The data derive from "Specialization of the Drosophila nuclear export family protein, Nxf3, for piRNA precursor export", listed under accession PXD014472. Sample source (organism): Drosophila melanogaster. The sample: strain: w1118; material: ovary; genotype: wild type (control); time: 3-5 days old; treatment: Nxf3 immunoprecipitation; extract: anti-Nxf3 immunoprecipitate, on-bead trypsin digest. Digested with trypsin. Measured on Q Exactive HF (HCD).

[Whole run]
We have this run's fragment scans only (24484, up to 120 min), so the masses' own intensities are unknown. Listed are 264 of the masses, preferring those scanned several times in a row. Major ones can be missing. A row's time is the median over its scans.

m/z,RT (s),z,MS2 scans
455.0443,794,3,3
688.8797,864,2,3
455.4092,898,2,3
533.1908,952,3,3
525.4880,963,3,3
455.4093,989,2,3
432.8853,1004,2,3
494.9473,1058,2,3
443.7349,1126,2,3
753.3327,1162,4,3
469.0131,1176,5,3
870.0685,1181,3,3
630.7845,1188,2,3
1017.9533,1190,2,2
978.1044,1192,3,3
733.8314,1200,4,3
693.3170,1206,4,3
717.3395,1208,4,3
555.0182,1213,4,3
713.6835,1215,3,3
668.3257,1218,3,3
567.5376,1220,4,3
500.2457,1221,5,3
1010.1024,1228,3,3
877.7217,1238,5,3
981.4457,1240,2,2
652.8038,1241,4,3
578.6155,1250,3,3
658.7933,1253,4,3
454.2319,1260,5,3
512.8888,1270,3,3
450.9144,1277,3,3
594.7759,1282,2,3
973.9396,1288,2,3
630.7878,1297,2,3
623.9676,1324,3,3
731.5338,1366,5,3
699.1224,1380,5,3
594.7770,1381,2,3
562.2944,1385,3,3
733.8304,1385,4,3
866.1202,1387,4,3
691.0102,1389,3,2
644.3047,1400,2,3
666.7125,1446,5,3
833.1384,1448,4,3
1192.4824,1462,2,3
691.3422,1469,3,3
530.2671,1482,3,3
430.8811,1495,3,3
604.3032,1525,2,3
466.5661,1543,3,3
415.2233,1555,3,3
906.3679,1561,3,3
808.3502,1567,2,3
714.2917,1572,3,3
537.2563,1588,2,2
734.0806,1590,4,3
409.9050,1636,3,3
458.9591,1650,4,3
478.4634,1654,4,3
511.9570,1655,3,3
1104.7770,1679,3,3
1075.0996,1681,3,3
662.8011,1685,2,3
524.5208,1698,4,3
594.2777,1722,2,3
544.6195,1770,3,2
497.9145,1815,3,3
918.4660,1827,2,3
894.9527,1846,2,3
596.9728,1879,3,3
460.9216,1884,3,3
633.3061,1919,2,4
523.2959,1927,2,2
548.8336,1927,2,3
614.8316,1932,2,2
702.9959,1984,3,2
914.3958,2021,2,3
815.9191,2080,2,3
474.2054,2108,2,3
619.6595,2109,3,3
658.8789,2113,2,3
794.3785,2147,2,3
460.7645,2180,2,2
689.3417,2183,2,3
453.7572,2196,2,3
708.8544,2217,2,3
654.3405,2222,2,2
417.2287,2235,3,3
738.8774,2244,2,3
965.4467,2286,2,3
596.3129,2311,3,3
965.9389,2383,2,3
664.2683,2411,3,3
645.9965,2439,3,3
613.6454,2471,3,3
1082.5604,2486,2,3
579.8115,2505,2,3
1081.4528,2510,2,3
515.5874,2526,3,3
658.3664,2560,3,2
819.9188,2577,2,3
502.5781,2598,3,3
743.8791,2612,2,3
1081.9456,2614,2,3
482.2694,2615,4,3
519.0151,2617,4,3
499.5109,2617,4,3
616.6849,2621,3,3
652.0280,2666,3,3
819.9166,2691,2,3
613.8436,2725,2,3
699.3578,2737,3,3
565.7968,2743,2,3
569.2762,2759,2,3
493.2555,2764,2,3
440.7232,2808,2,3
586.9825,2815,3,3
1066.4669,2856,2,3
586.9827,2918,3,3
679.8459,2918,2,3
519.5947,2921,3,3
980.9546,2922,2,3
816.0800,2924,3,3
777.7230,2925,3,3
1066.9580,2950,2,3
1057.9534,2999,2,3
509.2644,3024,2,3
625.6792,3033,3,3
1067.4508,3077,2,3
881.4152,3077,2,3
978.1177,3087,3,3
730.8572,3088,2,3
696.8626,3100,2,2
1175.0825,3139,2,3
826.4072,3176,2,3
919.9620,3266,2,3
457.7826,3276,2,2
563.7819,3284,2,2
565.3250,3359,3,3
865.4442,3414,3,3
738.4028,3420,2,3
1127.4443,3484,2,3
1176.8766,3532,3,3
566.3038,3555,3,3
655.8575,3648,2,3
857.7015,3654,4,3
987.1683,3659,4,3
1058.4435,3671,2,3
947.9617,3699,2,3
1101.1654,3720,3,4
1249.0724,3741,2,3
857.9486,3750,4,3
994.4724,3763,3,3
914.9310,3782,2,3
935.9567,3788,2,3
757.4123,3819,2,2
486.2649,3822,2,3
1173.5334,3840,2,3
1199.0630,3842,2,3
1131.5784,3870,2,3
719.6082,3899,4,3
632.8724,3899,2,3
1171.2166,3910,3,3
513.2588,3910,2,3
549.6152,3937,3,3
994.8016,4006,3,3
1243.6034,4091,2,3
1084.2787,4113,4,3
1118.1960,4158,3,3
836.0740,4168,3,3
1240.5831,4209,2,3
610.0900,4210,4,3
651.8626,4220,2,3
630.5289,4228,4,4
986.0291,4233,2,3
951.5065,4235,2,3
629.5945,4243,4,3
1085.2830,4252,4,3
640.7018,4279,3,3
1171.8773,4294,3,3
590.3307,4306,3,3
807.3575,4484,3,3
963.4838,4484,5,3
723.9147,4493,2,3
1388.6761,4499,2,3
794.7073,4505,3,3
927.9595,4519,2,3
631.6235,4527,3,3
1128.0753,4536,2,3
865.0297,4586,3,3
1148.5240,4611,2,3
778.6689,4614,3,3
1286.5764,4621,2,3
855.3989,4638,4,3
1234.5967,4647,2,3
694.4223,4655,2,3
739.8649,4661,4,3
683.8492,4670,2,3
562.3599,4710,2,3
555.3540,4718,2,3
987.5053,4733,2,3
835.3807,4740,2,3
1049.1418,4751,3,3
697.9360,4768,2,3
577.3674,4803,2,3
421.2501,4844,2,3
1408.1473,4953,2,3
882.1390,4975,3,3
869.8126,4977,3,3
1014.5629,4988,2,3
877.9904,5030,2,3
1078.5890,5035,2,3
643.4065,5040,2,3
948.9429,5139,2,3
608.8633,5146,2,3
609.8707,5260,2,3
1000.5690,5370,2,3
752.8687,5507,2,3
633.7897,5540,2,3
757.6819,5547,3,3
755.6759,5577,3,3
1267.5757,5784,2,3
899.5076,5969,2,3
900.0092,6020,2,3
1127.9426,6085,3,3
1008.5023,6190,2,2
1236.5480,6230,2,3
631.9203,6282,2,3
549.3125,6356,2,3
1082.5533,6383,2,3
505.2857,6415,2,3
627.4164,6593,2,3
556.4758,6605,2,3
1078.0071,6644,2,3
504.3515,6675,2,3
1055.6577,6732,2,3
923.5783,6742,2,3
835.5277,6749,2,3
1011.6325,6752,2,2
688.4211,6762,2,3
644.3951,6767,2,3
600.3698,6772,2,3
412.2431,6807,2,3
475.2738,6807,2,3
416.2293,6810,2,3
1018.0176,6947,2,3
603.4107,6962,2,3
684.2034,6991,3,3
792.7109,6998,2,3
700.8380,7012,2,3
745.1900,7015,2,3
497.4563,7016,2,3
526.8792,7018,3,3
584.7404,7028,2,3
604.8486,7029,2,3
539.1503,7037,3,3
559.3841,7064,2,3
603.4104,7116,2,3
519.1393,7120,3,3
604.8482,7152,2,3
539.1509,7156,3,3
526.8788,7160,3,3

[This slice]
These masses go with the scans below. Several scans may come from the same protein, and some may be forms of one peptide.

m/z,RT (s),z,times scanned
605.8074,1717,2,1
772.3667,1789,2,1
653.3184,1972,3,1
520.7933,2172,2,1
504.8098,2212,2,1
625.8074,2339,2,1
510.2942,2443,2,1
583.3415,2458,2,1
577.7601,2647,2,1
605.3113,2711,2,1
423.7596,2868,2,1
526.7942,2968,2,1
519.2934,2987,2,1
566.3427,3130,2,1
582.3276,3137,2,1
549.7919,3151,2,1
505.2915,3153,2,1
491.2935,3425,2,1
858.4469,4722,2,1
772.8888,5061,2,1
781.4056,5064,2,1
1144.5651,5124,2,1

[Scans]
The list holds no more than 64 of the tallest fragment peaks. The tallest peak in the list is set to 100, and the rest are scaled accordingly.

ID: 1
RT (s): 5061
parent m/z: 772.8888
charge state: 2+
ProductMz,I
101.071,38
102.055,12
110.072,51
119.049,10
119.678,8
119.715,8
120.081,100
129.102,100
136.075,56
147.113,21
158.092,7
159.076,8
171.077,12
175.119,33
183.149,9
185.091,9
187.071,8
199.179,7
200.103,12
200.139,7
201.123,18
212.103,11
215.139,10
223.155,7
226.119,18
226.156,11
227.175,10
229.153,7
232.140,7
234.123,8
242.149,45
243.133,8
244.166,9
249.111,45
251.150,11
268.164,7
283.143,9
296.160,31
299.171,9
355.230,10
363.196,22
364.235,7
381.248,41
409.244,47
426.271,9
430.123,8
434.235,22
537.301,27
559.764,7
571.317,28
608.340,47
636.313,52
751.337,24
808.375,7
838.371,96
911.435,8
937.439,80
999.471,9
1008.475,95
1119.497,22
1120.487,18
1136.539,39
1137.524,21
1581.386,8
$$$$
What it could be:
  [Gln->pyro-Glu]-QALLQAVSDAMASTR	very high
From: Glycylpeptide N-tetradecanoyltransferase (Nmt, O61613)
Identified fragments: 175.119 y1, 363.196 y3, 434.235 y4, 636.313 y6, 751.337 y7, 838.371 y8, 937.439 y9, 1008.475 y10, 1136.539 y11, 296.160 b3, 409.244 b4, 537.301 b5, 608.340 b6, 158.092 y1-NH3, 559.764 y11-H2O²⁺, 268.164 a3, 381.248 a4, 159.076 int AS, 187.071 int DA, 199.179 int LL-CO, 200.103 int QA, 227.175 int LL, 242.149 int LQ, 299.171 int QAV, 426.271 int ALLQ, 101.071 imm. Q

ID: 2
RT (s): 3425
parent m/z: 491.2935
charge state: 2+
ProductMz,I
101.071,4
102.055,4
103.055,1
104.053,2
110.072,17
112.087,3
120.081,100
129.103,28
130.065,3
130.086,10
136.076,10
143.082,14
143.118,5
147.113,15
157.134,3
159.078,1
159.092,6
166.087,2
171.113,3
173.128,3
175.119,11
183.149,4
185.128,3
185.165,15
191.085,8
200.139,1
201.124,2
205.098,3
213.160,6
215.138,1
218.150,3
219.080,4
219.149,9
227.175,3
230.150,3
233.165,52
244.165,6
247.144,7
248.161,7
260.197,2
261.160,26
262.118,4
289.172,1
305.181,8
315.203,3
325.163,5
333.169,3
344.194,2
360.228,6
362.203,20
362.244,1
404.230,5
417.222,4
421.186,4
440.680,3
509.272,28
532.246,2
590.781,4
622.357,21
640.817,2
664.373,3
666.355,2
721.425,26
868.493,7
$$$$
What it could be:
  LFVLFGGTK	very high
From: BcDNA.GH06032 (BcDNA.GH06032, Q9Y139)
Identified fragments: 147.113 y1, 248.161 y2, 305.181 y3, 362.203 y4, 509.272 y5, 622.357 y6, 721.425 y7, 868.493 y8, 261.160 b2, 360.228 b3, 129.103 y1-H2O, 130.086 y1-NH3, 230.150 y2-H2O, 344.194 y4-H2O, 233.165 a2, 159.078 int GT, 185.165 int VL-CO, 205.098 int FG, 213.160 int VL, 219.149 int FV-CO, 247.144 int FV, 262.118 int FGG, 120.081 imm. F

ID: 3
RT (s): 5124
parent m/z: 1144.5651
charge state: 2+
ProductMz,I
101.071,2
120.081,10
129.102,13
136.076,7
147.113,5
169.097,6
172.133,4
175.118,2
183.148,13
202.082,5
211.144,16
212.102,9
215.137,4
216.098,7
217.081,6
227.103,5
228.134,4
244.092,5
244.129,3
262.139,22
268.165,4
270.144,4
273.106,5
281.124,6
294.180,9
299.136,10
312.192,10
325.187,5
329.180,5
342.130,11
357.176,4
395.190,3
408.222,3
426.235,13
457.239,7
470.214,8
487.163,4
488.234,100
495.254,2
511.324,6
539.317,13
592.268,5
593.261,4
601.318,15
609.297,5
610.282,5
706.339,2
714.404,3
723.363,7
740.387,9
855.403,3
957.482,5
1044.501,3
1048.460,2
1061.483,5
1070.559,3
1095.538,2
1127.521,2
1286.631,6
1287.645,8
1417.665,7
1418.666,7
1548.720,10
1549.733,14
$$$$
What it could be:
  NSPLTNIMMSELNELLPEDK	very high
From: Eukaryotic translation initiation factor 3 subunit H (eIF3h, Q9U9Q4)
Identified fragments: 147.113 y1, 262.139 y2, 488.234 y4, 601.318 y5, 714.404 y6, 957.482 y8, 1070.559 y9, 1286.631 y11, 1417.665 y12, 1548.720 y13, 202.082 b2, 299.136 b3, 740.387 b7, 129.102 y1-H2O, 244.129 y2-H2O, 281.124 b3-H2O, 395.190 b4-NH3, 495.254 b5-H2O, 609.297 b6-H2O, 610.282 b6-NH3, 723.363 b7-NH3, 183.148 int PL-CO, 211.144 int PL, 215.137 int LT, 216.098 int TN, 217.081 int SE, 227.103 int PE, 228.134 int NI, 244.092 int NE, 294.180 int PLT-H2O, 312.192 int PLT, 329.180 int LTN, 342.130 int PED, 357.176 int ELN, 426.235 int PLTN, 539.317 int PLTNI, 1287.645 y11 iso1, 1418.666 y12 iso1, 1549.733 y13 iso1

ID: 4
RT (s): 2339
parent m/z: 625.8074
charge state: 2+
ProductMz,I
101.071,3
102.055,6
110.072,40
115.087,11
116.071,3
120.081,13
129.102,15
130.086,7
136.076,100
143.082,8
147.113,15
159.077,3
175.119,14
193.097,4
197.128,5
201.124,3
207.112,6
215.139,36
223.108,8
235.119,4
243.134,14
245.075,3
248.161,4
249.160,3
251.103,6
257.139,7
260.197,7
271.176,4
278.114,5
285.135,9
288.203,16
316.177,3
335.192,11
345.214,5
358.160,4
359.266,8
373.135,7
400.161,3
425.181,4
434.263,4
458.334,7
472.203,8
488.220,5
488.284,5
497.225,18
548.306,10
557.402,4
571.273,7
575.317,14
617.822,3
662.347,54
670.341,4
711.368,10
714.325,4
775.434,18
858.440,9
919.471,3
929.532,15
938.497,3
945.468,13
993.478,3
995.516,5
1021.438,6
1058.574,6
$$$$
What it could be:
  AAYSFYNVSTK	very high
From: Glycylpeptide N-tetradecanoyltransferase (Nmt, O61613)
Identified fragments: 147.113 y1, 248.161 y2, 335.192 y3, 434.263 y4, 548.306 y5, 711.368 y6, 858.440 y7, 945.468 y8, 143.082 b2, 129.102 y1-H2O, 130.086 y1-NH3, 115.087 a2, 425.181 int FYN, 120.081 imm. F, 136.076 imm. Y

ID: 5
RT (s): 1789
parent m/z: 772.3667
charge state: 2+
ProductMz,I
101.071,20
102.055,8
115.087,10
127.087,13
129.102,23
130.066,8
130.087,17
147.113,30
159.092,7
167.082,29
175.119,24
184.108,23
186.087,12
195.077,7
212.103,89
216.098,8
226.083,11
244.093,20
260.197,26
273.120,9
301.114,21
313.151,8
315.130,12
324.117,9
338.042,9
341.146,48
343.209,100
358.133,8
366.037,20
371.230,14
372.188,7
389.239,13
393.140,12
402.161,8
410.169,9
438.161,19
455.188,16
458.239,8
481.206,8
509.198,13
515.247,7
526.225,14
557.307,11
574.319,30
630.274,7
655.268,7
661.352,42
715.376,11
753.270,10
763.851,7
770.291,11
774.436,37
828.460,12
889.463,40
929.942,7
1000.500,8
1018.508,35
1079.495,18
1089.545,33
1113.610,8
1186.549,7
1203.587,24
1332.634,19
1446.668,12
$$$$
What it could be:
  PNENAEDLSGQELK	very high
From: Glycylpeptide N-tetradecanoyltransferase (Nmt, O61613)
Identified fragments: 147.113 y1, 260.197 y2, 389.239 y3, 574.319 y5, 661.352 y6, 774.436 y7, 889.463 y8, 1018.508 y9, 1089.545 y10, 1203.587 y11, 1332.634 y12, 1446.668 y13, 212.103 b2, 341.146 b3, 455.188 b4, 526.225 b5, 655.268 b6, 770.291 b7, 129.102 y1-H2O, 130.087 y1-NH3, 371.230 y3-H2O, 1000.500 y9-H2O, 1186.549 y11-NH3, 195.077 b2-NH3, 324.117 b3-NH3, 438.161 b4-NH3, 509.198 b5-NH3, 753.270 b7-NH3, 184.108 a2, 313.151 a3, 763.851 precursor-NH3²⁺, 186.087 int NA, 216.098 int NE-CO, 226.083 int NE-H2O, 244.093 int NE, 273.120 int SGQ, 315.130 int ENA, 358.133 int NEN, 402.161 int SGQE, 101.071 imm. Q, 102.055 imm. E

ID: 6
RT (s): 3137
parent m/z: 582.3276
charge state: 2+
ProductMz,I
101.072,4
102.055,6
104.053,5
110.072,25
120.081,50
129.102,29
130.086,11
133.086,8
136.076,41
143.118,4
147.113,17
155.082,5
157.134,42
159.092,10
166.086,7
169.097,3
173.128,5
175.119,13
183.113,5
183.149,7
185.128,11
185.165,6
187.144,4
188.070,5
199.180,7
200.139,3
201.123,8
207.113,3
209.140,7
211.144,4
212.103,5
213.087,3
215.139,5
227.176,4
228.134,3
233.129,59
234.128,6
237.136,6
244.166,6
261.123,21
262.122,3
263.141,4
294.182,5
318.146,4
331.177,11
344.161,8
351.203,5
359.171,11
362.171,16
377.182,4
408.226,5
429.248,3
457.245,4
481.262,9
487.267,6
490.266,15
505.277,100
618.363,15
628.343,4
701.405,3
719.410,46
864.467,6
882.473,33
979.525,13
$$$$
What it could be:
  ALPYTLPGGFK	very high
From: Glycylpeptide N-tetradecanoyltransferase (Nmt, O61613)
Identified fragments: 147.113 y1, 294.182 y2, 351.203 y3, 408.226 y4, 505.277 y5, 618.363 y6, 719.410 y7, 882.473 y8, 979.525 y9, 490.266 y9²⁺, 185.128 b2, 129.102 y1-H2O, 130.086 y1-NH3, 701.405 y7-H2O, 864.467 y8-H2O, 481.262 y9-H2O²⁺, 157.134 a2, 155.082 int PG, 183.149 int LP-CO, 187.144 int TL-CO, 211.144 int LP, 212.103 int PGG, 215.139 int TL, 233.129 int PY-CO, 261.123 int PY, 344.161 int PYT-H2O, 359.171 int PGGF, 362.171 int PYT, 120.081 imm. F, 136.076 imm. Y

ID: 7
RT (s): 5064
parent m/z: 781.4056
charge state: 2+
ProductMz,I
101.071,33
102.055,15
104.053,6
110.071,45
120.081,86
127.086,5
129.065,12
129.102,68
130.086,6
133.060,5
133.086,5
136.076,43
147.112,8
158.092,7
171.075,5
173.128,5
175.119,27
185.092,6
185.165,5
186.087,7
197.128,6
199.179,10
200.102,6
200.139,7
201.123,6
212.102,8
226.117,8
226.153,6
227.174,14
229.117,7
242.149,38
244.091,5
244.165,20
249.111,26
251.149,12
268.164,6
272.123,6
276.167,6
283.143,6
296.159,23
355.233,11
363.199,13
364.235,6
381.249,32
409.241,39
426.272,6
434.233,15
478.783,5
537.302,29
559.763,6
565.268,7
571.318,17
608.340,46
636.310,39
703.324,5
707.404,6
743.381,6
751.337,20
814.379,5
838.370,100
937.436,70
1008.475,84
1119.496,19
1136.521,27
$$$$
Against scan 1, the neutral mass is about 17.03 Da heavier. Shared peaks include that scan's y3, y4, y6, y7, y8, y9, y10 and y11. Moved by the same mass: scan 1's b4 to 426.272.
What it could be:
  QALLQAVSDAMASTR	very high
From: Glycylpeptide N-tetradecanoyltransferase (Nmt, O61613)
Identified fragments: 175.119 y1, 276.167 y2, 363.199 y3, 434.233 y4, 565.268 y5, 636.310 y6, 751.337 y7, 838.370 y8, 937.436 y9, 1008.475 y10, 1136.521 y11, 200.102 b2, 426.272 b4, 158.092 y1-NH3, 1119.496 y11-NH3, 559.763 y11-H2O²⁺, 296.159 b3-NH3, 409.241 b4-NH3, 537.302 b5-NH3, 608.340 b6-NH3, 707.404 b7-NH3, 101.071 a1, 199.179 int LL-CO, 227.174 int LL, 242.149 int LQ, 355.233 int LLQ, 104.053 imm. M

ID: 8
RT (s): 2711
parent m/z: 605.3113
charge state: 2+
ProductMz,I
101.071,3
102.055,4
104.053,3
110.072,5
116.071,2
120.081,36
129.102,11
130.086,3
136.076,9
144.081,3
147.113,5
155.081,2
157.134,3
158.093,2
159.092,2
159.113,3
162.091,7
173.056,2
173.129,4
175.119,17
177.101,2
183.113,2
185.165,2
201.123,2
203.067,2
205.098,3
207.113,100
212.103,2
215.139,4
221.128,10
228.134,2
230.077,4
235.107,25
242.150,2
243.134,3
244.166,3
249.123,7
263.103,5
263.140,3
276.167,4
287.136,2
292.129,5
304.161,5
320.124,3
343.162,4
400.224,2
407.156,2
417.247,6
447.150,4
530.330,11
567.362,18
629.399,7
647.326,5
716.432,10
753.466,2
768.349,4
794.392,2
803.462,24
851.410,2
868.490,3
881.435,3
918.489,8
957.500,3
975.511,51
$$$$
What it could be:
  SFGDSSVLLER	very high
From: GM14617p (Mccc1, Q9V9T5)
Identified fragments: 175.119 y1, 304.161 y2, 417.247 y3, 530.330 y4, 629.399 y5, 716.432 y6, 803.462 y7, 918.489 y8, 975.511 y9, 235.107 b2, 292.129 b3, 407.156 b4, 158.093 y1-NH3, 287.136 y2-NH3, 400.224 y3-NH3, 957.500 y9-H2O, 207.113 a2, 173.056 int GD, 177.101 int FG-CO, 203.067 int DS, 205.098 int FG, 215.139 int LE-CO, 243.134 int LE, 320.124 int FGD, 102.055 imm. E, 120.081 imm. F

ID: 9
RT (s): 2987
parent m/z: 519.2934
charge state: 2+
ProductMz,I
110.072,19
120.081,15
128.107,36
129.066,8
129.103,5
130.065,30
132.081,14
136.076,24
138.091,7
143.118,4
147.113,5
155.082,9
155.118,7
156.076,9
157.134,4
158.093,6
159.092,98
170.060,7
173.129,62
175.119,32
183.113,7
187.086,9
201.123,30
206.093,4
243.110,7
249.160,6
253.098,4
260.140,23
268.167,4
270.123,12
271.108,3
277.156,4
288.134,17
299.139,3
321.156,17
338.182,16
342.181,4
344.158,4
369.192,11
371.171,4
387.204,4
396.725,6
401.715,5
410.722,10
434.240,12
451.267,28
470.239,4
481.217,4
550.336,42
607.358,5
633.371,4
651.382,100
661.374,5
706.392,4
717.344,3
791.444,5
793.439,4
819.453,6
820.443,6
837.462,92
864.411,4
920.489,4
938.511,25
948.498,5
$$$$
What it could be:
  VTWTVLYR	very high
From: Large ribosomal subunit protein eL24 (RpL24, Q9VJY6)
Identified fragments: 175.119 y1, 338.182 y2, 451.267 y3, 550.336 y4, 651.382 y5, 837.462 y6, 938.511 y7, 201.123 b2, 387.204 b3, 158.093 y1-NH3, 321.156 y2-NH3, 434.240 y3-NH3, 633.371 y5-H2O, 819.453 y6-H2O, 820.443 y6-NH3, 410.722 y6-NH3²⁺, 183.113 b2-H2O, 369.192 b3-H2O, 470.239 b4-H2O, 173.129 a2, 249.160 int LY-CO, 260.140 int TW-CO, 270.123 int TW-H2O, 277.156 int LY, 288.134 int TW, 136.076 imm. Y, 159.092 imm. W

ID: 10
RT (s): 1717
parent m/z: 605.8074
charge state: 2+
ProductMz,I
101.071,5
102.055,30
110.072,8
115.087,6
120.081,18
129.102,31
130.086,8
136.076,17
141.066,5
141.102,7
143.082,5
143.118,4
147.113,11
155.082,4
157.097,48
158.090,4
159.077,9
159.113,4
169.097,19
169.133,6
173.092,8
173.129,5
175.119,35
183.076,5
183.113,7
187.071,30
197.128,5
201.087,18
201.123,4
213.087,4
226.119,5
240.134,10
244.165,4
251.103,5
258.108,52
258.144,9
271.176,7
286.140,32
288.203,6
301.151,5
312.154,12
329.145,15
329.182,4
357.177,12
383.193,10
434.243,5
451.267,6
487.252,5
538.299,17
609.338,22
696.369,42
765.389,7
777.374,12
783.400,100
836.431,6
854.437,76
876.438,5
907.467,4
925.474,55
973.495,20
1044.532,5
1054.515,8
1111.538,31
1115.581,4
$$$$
What it could be:
  VGEAASSASYLR	very high
From: GM14617p (Mccc1, Q9V9T5)
Identified fragments: 175.119 y1, 288.203 y2, 451.267 y3, 538.299 y4, 609.338 y5, 696.369 y6, 783.400 y7, 854.437 y8, 925.474 y9, 1054.515 y10, 1111.538 y11, 157.097 b2, 286.140 b3, 357.177 b4, 158.090 y1-NH3, 271.176 y2-NH3, 434.243 y3-NH3, 765.389 y7-H2O, 836.431 y8-H2O, 907.467 y9-H2O, 129.102 a2, 258.144 a3, 329.182 a4, 115.087 int AA-CO, 141.066 int AS-H2O, 143.082 int AA, 159.077 int AS, 173.092 int EA-CO, 183.076 int EA-H2O, 187.071 int GE, 201.087 int EA, 251.103 int SY, 258.108 int GEA, 329.145 int GEAA, 102.055 imm. E, 136.076 imm. Y

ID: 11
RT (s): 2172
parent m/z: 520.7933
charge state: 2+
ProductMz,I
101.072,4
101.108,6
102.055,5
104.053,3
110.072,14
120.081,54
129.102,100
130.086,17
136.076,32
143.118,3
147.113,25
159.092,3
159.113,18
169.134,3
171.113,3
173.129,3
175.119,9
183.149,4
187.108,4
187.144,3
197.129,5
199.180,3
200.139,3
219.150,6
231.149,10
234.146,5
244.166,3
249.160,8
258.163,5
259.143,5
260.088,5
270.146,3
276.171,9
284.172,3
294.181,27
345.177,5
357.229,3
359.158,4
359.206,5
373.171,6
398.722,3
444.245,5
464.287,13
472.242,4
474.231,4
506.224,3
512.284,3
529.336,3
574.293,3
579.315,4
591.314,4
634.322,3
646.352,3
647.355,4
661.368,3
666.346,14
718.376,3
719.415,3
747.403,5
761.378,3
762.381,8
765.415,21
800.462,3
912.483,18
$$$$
What it could be:
  KFVSDGIFK	very high
From: Small ribosomal subunit protein uS3 (RpS3, Q06559)
Identified fragments: 147.113 y1, 294.181 y2, 464.287 y4, 579.315 y5, 666.346 y6, 765.415 y7, 912.483 y8, 276.171 b2, 634.322 b6, 747.403 b7, 129.102 y1-H2O, 130.086 y1-NH3, 258.163 b2-H2O, 259.143 b2-NH3, 357.229 b3-H2O, 101.108 a1, 512.284 precursor-NH3²⁺, 143.118 int GI-CO, 159.113 int VS-CO, 171.113 int GI, 187.108 int VS, 260.088 int SDG, 359.158 int VSDG, 373.171 int SDGI, 120.081 imm. F

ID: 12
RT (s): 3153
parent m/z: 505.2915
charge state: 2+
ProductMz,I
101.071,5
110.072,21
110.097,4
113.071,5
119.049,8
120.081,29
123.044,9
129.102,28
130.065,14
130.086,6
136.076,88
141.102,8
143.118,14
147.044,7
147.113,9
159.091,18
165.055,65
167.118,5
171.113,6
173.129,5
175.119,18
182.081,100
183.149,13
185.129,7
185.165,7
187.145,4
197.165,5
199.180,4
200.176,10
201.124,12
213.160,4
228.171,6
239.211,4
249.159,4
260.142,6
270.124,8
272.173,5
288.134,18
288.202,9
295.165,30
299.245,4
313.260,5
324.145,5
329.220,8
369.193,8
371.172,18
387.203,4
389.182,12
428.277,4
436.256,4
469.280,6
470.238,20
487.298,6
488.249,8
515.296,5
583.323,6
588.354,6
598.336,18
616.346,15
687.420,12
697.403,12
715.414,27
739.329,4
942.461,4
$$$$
What it could be:
  KVTWTVLY	very high
From: Large ribosomal subunit protein eL24 (RpL24, Q9VJY6)
Identified fragments: 182.081 y1, 295.165 y2, 228.171 b2, 329.220 b3, 515.296 b4, 616.346 b5, 715.414 b6, 598.336 b5-H2O, 697.403 b6-H2O, 200.176 a2, 588.354 a5, 687.420 a6, 369.193 int VTW-H2O, 371.172 int TWT-H2O, 387.203 int VTW, 389.182 int TWT, 488.249 int VTWT, 136.076 imm. Y, 159.091 imm. W

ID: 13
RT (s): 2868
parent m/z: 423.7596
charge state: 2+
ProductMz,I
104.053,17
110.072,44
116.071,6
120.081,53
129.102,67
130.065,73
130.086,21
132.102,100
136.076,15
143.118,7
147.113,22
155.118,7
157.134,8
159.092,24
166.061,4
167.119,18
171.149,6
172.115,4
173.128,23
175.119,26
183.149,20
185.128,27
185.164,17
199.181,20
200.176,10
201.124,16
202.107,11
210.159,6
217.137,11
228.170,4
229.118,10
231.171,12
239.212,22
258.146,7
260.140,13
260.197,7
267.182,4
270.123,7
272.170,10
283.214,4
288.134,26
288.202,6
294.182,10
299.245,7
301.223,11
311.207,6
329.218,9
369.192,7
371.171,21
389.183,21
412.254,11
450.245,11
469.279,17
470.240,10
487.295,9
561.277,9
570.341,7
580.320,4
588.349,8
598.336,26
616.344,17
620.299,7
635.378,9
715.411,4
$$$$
Relative to scan 12, this peptide measures about 163.06 Da lighter. Recurring here: that scan's b2, b3, b5 and b6. Moved by the same mass: that scan's y2 to 132.102 (y1 here).
What it could be:
  KVTWTVL	high
From: Large ribosomal subunit protein eL24 (RpL24, Q9VJY6)
Identified fragments: 132.102 y1, 231.171 y2, 228.170 b2, 329.218 b3, 616.344 b5, 715.411 b6, 210.159 b2-H2O, 311.207 b3-H2O, 598.336 b5-H2O, 200.176 a2, 301.223 a3, 588.349 a5, 371.171 int TWT-H2O, 389.183 int TWT, 159.092 imm. W

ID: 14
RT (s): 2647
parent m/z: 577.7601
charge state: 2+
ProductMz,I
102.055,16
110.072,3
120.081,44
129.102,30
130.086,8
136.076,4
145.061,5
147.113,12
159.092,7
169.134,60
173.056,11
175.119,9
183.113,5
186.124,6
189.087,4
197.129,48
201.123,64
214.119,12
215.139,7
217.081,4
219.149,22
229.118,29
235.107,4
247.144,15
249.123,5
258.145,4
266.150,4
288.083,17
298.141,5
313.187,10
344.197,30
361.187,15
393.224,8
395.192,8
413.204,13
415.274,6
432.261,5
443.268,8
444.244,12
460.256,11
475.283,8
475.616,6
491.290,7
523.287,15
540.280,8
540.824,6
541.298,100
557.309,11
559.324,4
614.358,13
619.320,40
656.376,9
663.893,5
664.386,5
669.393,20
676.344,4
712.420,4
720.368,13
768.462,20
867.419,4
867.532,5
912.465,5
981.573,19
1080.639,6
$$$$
What it could be:
  DGDFTPEAFR	very high
From: Eukaryotic translation initiation factor 3 subunit H (eIF3h, Q9U9Q4)
Identified fragments: 175.119 y1, 393.224 y3, 619.320 y5, 720.368 y6, 173.056 b2, 288.083 b3, 145.061 a2, 102.055 imm. E, 120.081 imm. F

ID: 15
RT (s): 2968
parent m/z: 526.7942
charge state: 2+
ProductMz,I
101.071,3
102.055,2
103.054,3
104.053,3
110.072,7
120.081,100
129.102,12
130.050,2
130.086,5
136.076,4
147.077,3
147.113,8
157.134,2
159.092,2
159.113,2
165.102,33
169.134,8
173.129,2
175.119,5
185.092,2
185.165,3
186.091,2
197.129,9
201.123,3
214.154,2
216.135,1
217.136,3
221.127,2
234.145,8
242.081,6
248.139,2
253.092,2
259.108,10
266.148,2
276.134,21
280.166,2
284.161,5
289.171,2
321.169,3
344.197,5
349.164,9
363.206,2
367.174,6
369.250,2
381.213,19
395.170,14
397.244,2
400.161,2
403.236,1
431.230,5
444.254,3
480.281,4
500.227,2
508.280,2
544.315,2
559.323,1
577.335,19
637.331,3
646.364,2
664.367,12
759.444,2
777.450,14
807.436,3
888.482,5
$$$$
What it could be:
  FQLSPVFSK	very high
From: Glycylpeptide N-tetradecanoyltransferase (Nmt, O61613)
Identified fragments: 147.113 y1, 234.145 y2, 381.213 y3, 480.281 y4, 577.335 y5, 289.171 y5²⁺, 664.367 y6, 777.450 y7, 276.134 b2, 129.102 y1-H2O, 130.086 y1-NH3, 216.135 y2-H2O, 363.206 y3-H2O, 559.323 y5-H2O, 280.166 y5-H2O²⁺, 759.444 y7-H2O, 888.482 y8-NH3, 444.254 y8-H2O²⁺, 259.108 b2-NH3, 248.139 a2, 169.134 int PV-CO, 173.129 int LS-CO, 185.092 int SP, 197.129 int PV, 201.123 int LS, 266.148 int SPV-H2O, 284.161 int SPV, 344.197 int PVF, 397.244 int LSPV, 431.230 int SPVF, 101.071 imm. Q, 120.081 imm. F

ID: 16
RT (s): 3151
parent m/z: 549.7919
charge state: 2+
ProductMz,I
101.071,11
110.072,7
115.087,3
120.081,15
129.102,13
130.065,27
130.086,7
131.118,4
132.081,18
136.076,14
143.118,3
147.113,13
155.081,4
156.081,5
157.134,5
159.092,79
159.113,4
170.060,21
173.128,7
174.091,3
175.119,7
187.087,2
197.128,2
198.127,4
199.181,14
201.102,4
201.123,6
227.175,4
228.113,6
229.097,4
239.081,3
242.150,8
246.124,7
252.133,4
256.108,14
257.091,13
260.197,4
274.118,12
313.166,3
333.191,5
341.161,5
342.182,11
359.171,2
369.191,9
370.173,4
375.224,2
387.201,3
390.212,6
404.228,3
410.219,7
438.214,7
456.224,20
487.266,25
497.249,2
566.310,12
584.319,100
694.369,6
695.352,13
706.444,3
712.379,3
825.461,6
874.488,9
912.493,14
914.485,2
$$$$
What it could be:
  WSLQPPGWK	very high
From: Glycylpeptide N-tetradecanoyltransferase (Nmt, O61613)
Identified fragments: 147.113 y1, 333.191 y2, 390.212 y3, 487.266 y4, 584.319 y5, 712.379 y6, 825.461 y7, 912.493 y8, 274.118 b2, 387.201 b3, 129.102 y1-H2O, 130.086 y1-NH3, 695.352 y6-NH3, 256.108 b2-H2O, 369.191 b3-H2O, 497.249 b4-H2O, 246.124 a2, 155.081 int PG, 173.128 int SL-CO, 201.123 int SL, 242.150 int LQ, 252.133 int PPG, 341.161 int PGW, 438.214 int PPGW, 101.071 imm. Q, 159.092 imm. W

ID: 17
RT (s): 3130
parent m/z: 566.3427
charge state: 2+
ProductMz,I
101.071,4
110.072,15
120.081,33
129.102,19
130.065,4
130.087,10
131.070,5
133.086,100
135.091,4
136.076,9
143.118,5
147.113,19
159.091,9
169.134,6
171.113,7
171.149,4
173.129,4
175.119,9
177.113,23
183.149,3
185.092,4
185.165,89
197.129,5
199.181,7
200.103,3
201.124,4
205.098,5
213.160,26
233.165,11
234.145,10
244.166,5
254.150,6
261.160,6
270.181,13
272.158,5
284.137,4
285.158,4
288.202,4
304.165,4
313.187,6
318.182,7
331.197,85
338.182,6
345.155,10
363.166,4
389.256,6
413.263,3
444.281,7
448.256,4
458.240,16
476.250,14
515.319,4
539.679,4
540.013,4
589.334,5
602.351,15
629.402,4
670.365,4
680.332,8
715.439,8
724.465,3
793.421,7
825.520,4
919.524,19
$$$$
What it could be:
  LVGFISAIPSK	very high
From: Glycylpeptide N-tetradecanoyltransferase (Nmt, O61613)
Identified fragments: 147.113 y1, 234.145 y2, 331.197 y3, 444.281 y4, 515.319 y5, 602.351 y6, 715.439 y7, 919.524 y9, 213.160 b2, 270.181 b3, 129.102 y1-H2O, 130.087 y1-NH3, 313.187 y3-H2O, 185.165 a2, 173.129 int IS-CO, 185.092 int PS, 201.124 int IS, 205.098 int GF, 233.165 int FI-CO, 254.150 int ISA-H2O, 261.160 int FI, 272.158 int ISA, 304.165 int VGF, 318.182 int GFI, 120.081 imm. F

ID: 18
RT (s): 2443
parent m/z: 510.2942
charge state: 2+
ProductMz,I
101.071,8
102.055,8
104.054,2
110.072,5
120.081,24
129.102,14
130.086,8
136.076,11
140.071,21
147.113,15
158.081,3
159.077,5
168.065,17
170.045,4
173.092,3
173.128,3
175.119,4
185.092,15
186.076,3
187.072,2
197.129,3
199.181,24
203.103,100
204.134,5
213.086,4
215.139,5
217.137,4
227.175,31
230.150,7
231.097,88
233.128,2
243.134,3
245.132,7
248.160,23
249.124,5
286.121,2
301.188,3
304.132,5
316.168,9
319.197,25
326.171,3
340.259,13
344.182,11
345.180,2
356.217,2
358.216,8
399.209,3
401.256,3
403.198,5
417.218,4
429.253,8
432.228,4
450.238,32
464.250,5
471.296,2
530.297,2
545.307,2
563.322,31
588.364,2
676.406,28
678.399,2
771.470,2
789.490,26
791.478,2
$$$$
What it could be:
  TEIIIMATK	very high
From: Small ribosomal subunit protein uS3 (RpS3, Q06559)
Identified fragments: 147.113 y1, 248.160 y2, 319.197 y3, 450.238 y4, 563.322 y5, 676.406 y6, 789.490 y7, 231.097 b2, 344.182 b3, 129.102 y1-H2O, 130.086 y1-NH3, 230.150 y2-H2O, 301.188 y3-H2O, 432.228 y4-H2O, 545.307 y5-H2O, 213.086 b2-H2O, 326.171 b3-H2O, 203.103 a2, 173.092 int AT, 199.181 int II-CO, 215.139 int EI-CO, 217.137 int IM-CO, 227.175 int II, 243.134 int EI, 245.132 int IM, 286.121 int MAT-H2O, 304.132 int MAT, 316.168 int IMA, 340.259 int III, 356.217 int EII, 358.216 int IIM, 417.218 int IMAT, 429.253 int IIMA, 102.055 imm. E, 104.054 imm. M

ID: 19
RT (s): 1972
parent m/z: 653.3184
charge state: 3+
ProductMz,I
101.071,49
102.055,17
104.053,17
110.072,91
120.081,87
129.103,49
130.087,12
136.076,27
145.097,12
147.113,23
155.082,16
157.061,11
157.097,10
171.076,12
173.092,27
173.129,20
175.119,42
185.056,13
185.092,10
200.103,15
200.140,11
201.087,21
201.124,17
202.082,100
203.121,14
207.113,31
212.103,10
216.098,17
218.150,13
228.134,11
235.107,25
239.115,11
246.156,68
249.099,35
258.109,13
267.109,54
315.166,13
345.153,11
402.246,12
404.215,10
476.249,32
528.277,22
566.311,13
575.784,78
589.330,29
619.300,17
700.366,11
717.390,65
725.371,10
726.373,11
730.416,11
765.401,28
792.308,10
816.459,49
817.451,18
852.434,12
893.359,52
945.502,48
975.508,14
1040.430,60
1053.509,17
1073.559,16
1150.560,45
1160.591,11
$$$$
What it could be:
  SNISFATSPGGSSPHELNR	very high
From: Nucleoporin Nup35 (Nup35, Q9VWS2)
Identified fragments: 175.119 y1, 402.246 y3, 765.401 y6, 852.434 y7, 1053.509 y10, 1150.560 y11, 575.784 y11²⁺, 619.300 y12²⁺, 202.082 b2, 315.166 b3, 185.056 b2-NH3, 212.103 int PGG, 102.055 imm. E, 110.072 imm. H, 120.081 imm. F

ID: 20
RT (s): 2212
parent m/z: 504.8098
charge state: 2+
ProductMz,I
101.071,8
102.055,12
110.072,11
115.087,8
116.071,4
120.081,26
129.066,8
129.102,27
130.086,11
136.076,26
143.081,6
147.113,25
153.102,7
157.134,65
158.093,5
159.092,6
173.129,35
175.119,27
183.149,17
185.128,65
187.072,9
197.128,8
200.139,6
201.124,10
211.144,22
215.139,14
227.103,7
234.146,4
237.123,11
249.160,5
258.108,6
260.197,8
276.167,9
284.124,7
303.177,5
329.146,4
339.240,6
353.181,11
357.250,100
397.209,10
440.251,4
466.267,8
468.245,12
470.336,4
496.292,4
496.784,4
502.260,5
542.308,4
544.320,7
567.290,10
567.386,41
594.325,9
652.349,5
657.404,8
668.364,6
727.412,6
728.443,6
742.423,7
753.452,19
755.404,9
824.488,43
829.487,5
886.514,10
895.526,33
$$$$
What it could be:
  IAAGEPLPLK	very high
From: GM14617p (Mccc1, Q9V9T5)
Identified fragments: 147.113 y1, 260.197 y2, 357.250 y3, 470.336 y4, 567.386 y5, 753.452 y7, 824.488 y8, 895.526 y9, 185.128 b2, 129.102 y1-H2O, 130.086 y1-NH3, 339.240 y3-H2O, 157.134 a2, 496.292 precursor-NH3²⁺, 101.071 int AG-CO, 115.087 int AA-CO, 129.066 int AG, 143.081 int AA, 183.149 int PL-CO, 187.072 int GE, 211.144 int PL, 227.103 int EP, 258.108 int AGE, 284.124 int GEP, 329.146 int AAGE, 397.209 int GEPL, 102.055 imm. E

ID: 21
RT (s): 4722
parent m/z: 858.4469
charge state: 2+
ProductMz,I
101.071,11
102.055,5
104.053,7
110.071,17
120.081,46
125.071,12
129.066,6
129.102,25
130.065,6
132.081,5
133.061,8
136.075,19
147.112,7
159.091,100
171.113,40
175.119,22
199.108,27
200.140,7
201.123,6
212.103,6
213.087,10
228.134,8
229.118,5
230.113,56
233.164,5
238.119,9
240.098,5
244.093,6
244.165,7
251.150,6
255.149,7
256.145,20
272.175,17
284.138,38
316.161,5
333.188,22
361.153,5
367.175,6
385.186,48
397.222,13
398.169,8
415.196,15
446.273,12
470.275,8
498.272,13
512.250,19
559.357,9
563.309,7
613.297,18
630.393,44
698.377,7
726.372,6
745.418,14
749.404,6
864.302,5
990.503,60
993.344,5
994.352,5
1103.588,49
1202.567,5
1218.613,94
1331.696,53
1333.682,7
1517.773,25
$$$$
What it could be:
  TPWLDLMNDALISAR	very high
From: Glycylpeptide N-tetradecanoyltransferase (Nmt, O61613)
Identified fragments: 175.119 y1, 333.188 y3, 446.273 y4, 559.357 y5, 630.393 y6, 745.418 y7, 990.503 y9, 1103.588 y10, 1218.613 y11, 1331.696 y12, 1517.773 y13, 199.108 b2, 385.186 b3, 498.272 b4, 613.297 b5, 316.161 y3-NH3, 367.175 b3-H2O, 171.113 a2, 470.275 a4, 201.123 int IS, 229.118 int LD, 256.145 int PW-CO, 284.138 int PW, 397.222 int PWL, 415.196 int WLD, 512.250 int PWLD, 104.053 imm. M, 159.091 imm. W

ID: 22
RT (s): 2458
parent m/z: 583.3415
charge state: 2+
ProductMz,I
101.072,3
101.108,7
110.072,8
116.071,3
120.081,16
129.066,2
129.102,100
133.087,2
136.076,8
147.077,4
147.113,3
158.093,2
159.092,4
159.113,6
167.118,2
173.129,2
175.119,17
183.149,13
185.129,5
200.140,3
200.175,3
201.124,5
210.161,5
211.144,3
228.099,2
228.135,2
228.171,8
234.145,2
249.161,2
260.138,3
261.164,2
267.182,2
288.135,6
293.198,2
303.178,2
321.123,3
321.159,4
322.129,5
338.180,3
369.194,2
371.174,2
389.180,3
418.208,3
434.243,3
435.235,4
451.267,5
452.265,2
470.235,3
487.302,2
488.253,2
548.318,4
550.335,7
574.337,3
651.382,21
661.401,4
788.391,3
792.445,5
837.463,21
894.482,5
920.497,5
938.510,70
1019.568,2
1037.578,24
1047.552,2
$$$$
Against scan 9, the neutral mass is about 128.10 Da heavier. The peaks in common include that scan's y1, y2, y3, y4, y5, y6 and y7.
What it could be:
  KVTWTVLYR	very high
From: Large ribosomal subunit protein eL24 (RpL24, Q9VJY6)
Identified fragments: 175.119 y1, 338.180 y2, 451.267 y3, 550.335 y4, 651.382 y5, 837.463 y6, 938.510 y7, 1037.578 y8, 228.171 b2, 158.093 y1-NH3, 321.159 y2-NH3, 434.243 y3-NH3, 920.497 y7-H2O, 1019.568 y8-H2O, 210.161 b2-H2O, 211.144 b2-NH3, 101.108 a1, 200.175 a2, 574.337 precursor-H2O²⁺, 173.129 int VT-CO, 201.124 int VT, 260.138 int TW-CO, 288.135 int TW, 371.174 int TWT-H2O, 389.180 int TWT, 488.253 int VTWT, 136.076 imm. Y, 159.092 imm. W

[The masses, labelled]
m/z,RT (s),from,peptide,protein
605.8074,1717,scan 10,VGEAASSASYLR,Mccc1
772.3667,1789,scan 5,PNENAEDLSGQELK,Nmt
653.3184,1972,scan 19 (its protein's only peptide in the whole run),SNISFATSPGGSSPHELNR,Nup35 (rests on one peptide)
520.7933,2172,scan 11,KFVSDGIFK,RpS3
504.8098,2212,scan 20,IAAGEPLPLK,Mccc1
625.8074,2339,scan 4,AAYSFYNVSTK,Nmt
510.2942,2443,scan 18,TEIIIMATK,RpS3
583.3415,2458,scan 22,KVTWTVLYR,RpL24
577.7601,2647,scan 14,DGDFTPEAFR,eIF3h
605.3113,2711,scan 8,SFGDSSVLLER,Mccc1
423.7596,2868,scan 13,KVTWTVL,RpL24
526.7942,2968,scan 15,FQLSPVFSK,Nmt
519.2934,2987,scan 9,VTWTVLYR,RpL24
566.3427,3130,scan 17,LVGFISAIPSK,Nmt
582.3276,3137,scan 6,ALPYTLPGGFK,Nmt
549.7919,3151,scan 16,WSLQPPGWK,Nmt
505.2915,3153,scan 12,KVTWTVLY,RpL24
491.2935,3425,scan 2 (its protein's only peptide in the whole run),LFVLFGGTK,BcDNA.GH06032 (Q9Y139) (rests on one peptide)
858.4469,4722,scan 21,TPWLDLMNDALISAR,Nmt
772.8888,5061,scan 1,[Gln->pyro-Glu]-QALLQAVSDAMASTR,Nmt
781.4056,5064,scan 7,QALLQAVSDAMASTR,Nmt
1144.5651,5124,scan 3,NSPLTNIMMSELNELLPEDK,eIF3h

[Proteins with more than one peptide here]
- Scans 1, 4, 5, 6, 7, 15, 16, 17 and 21: 8 peptides of Glycylpeptide N-tetradecanoyltransferase (Nmt, O61613). These scans cover residues 2-15, 71-85, 123-133, 175-183, 198-208, 336-344 and 394-419 of its 472 residues.
- Scans 3 and 14: 2 peptides of Eukaryotic translation initiation factor 3 subunit H (eIF3h, Q9U9Q4). These scans cover residues 160-169 and 188-207 of its 338 residues.
- Scans 8, 10 and 20: 3 peptides of GM14617p (Mccc1, Q9V9T5). These scans cover residues 76-87, 216-226 and 341-350 of its 698 residues.
- Scans 9, 12, 13 and 22: 4 peptides of Large ribosomal subunit protein eL24 (RpL24, Q9VJY6). These scans cover residues 48-56 of its 155 residues.
- Scans 11 and 18: 2 peptides of Small ribosomal subunit protein uS3 (RpS3, Q06559). These scans cover residues 12-20 and 48-56 of its 246 residues.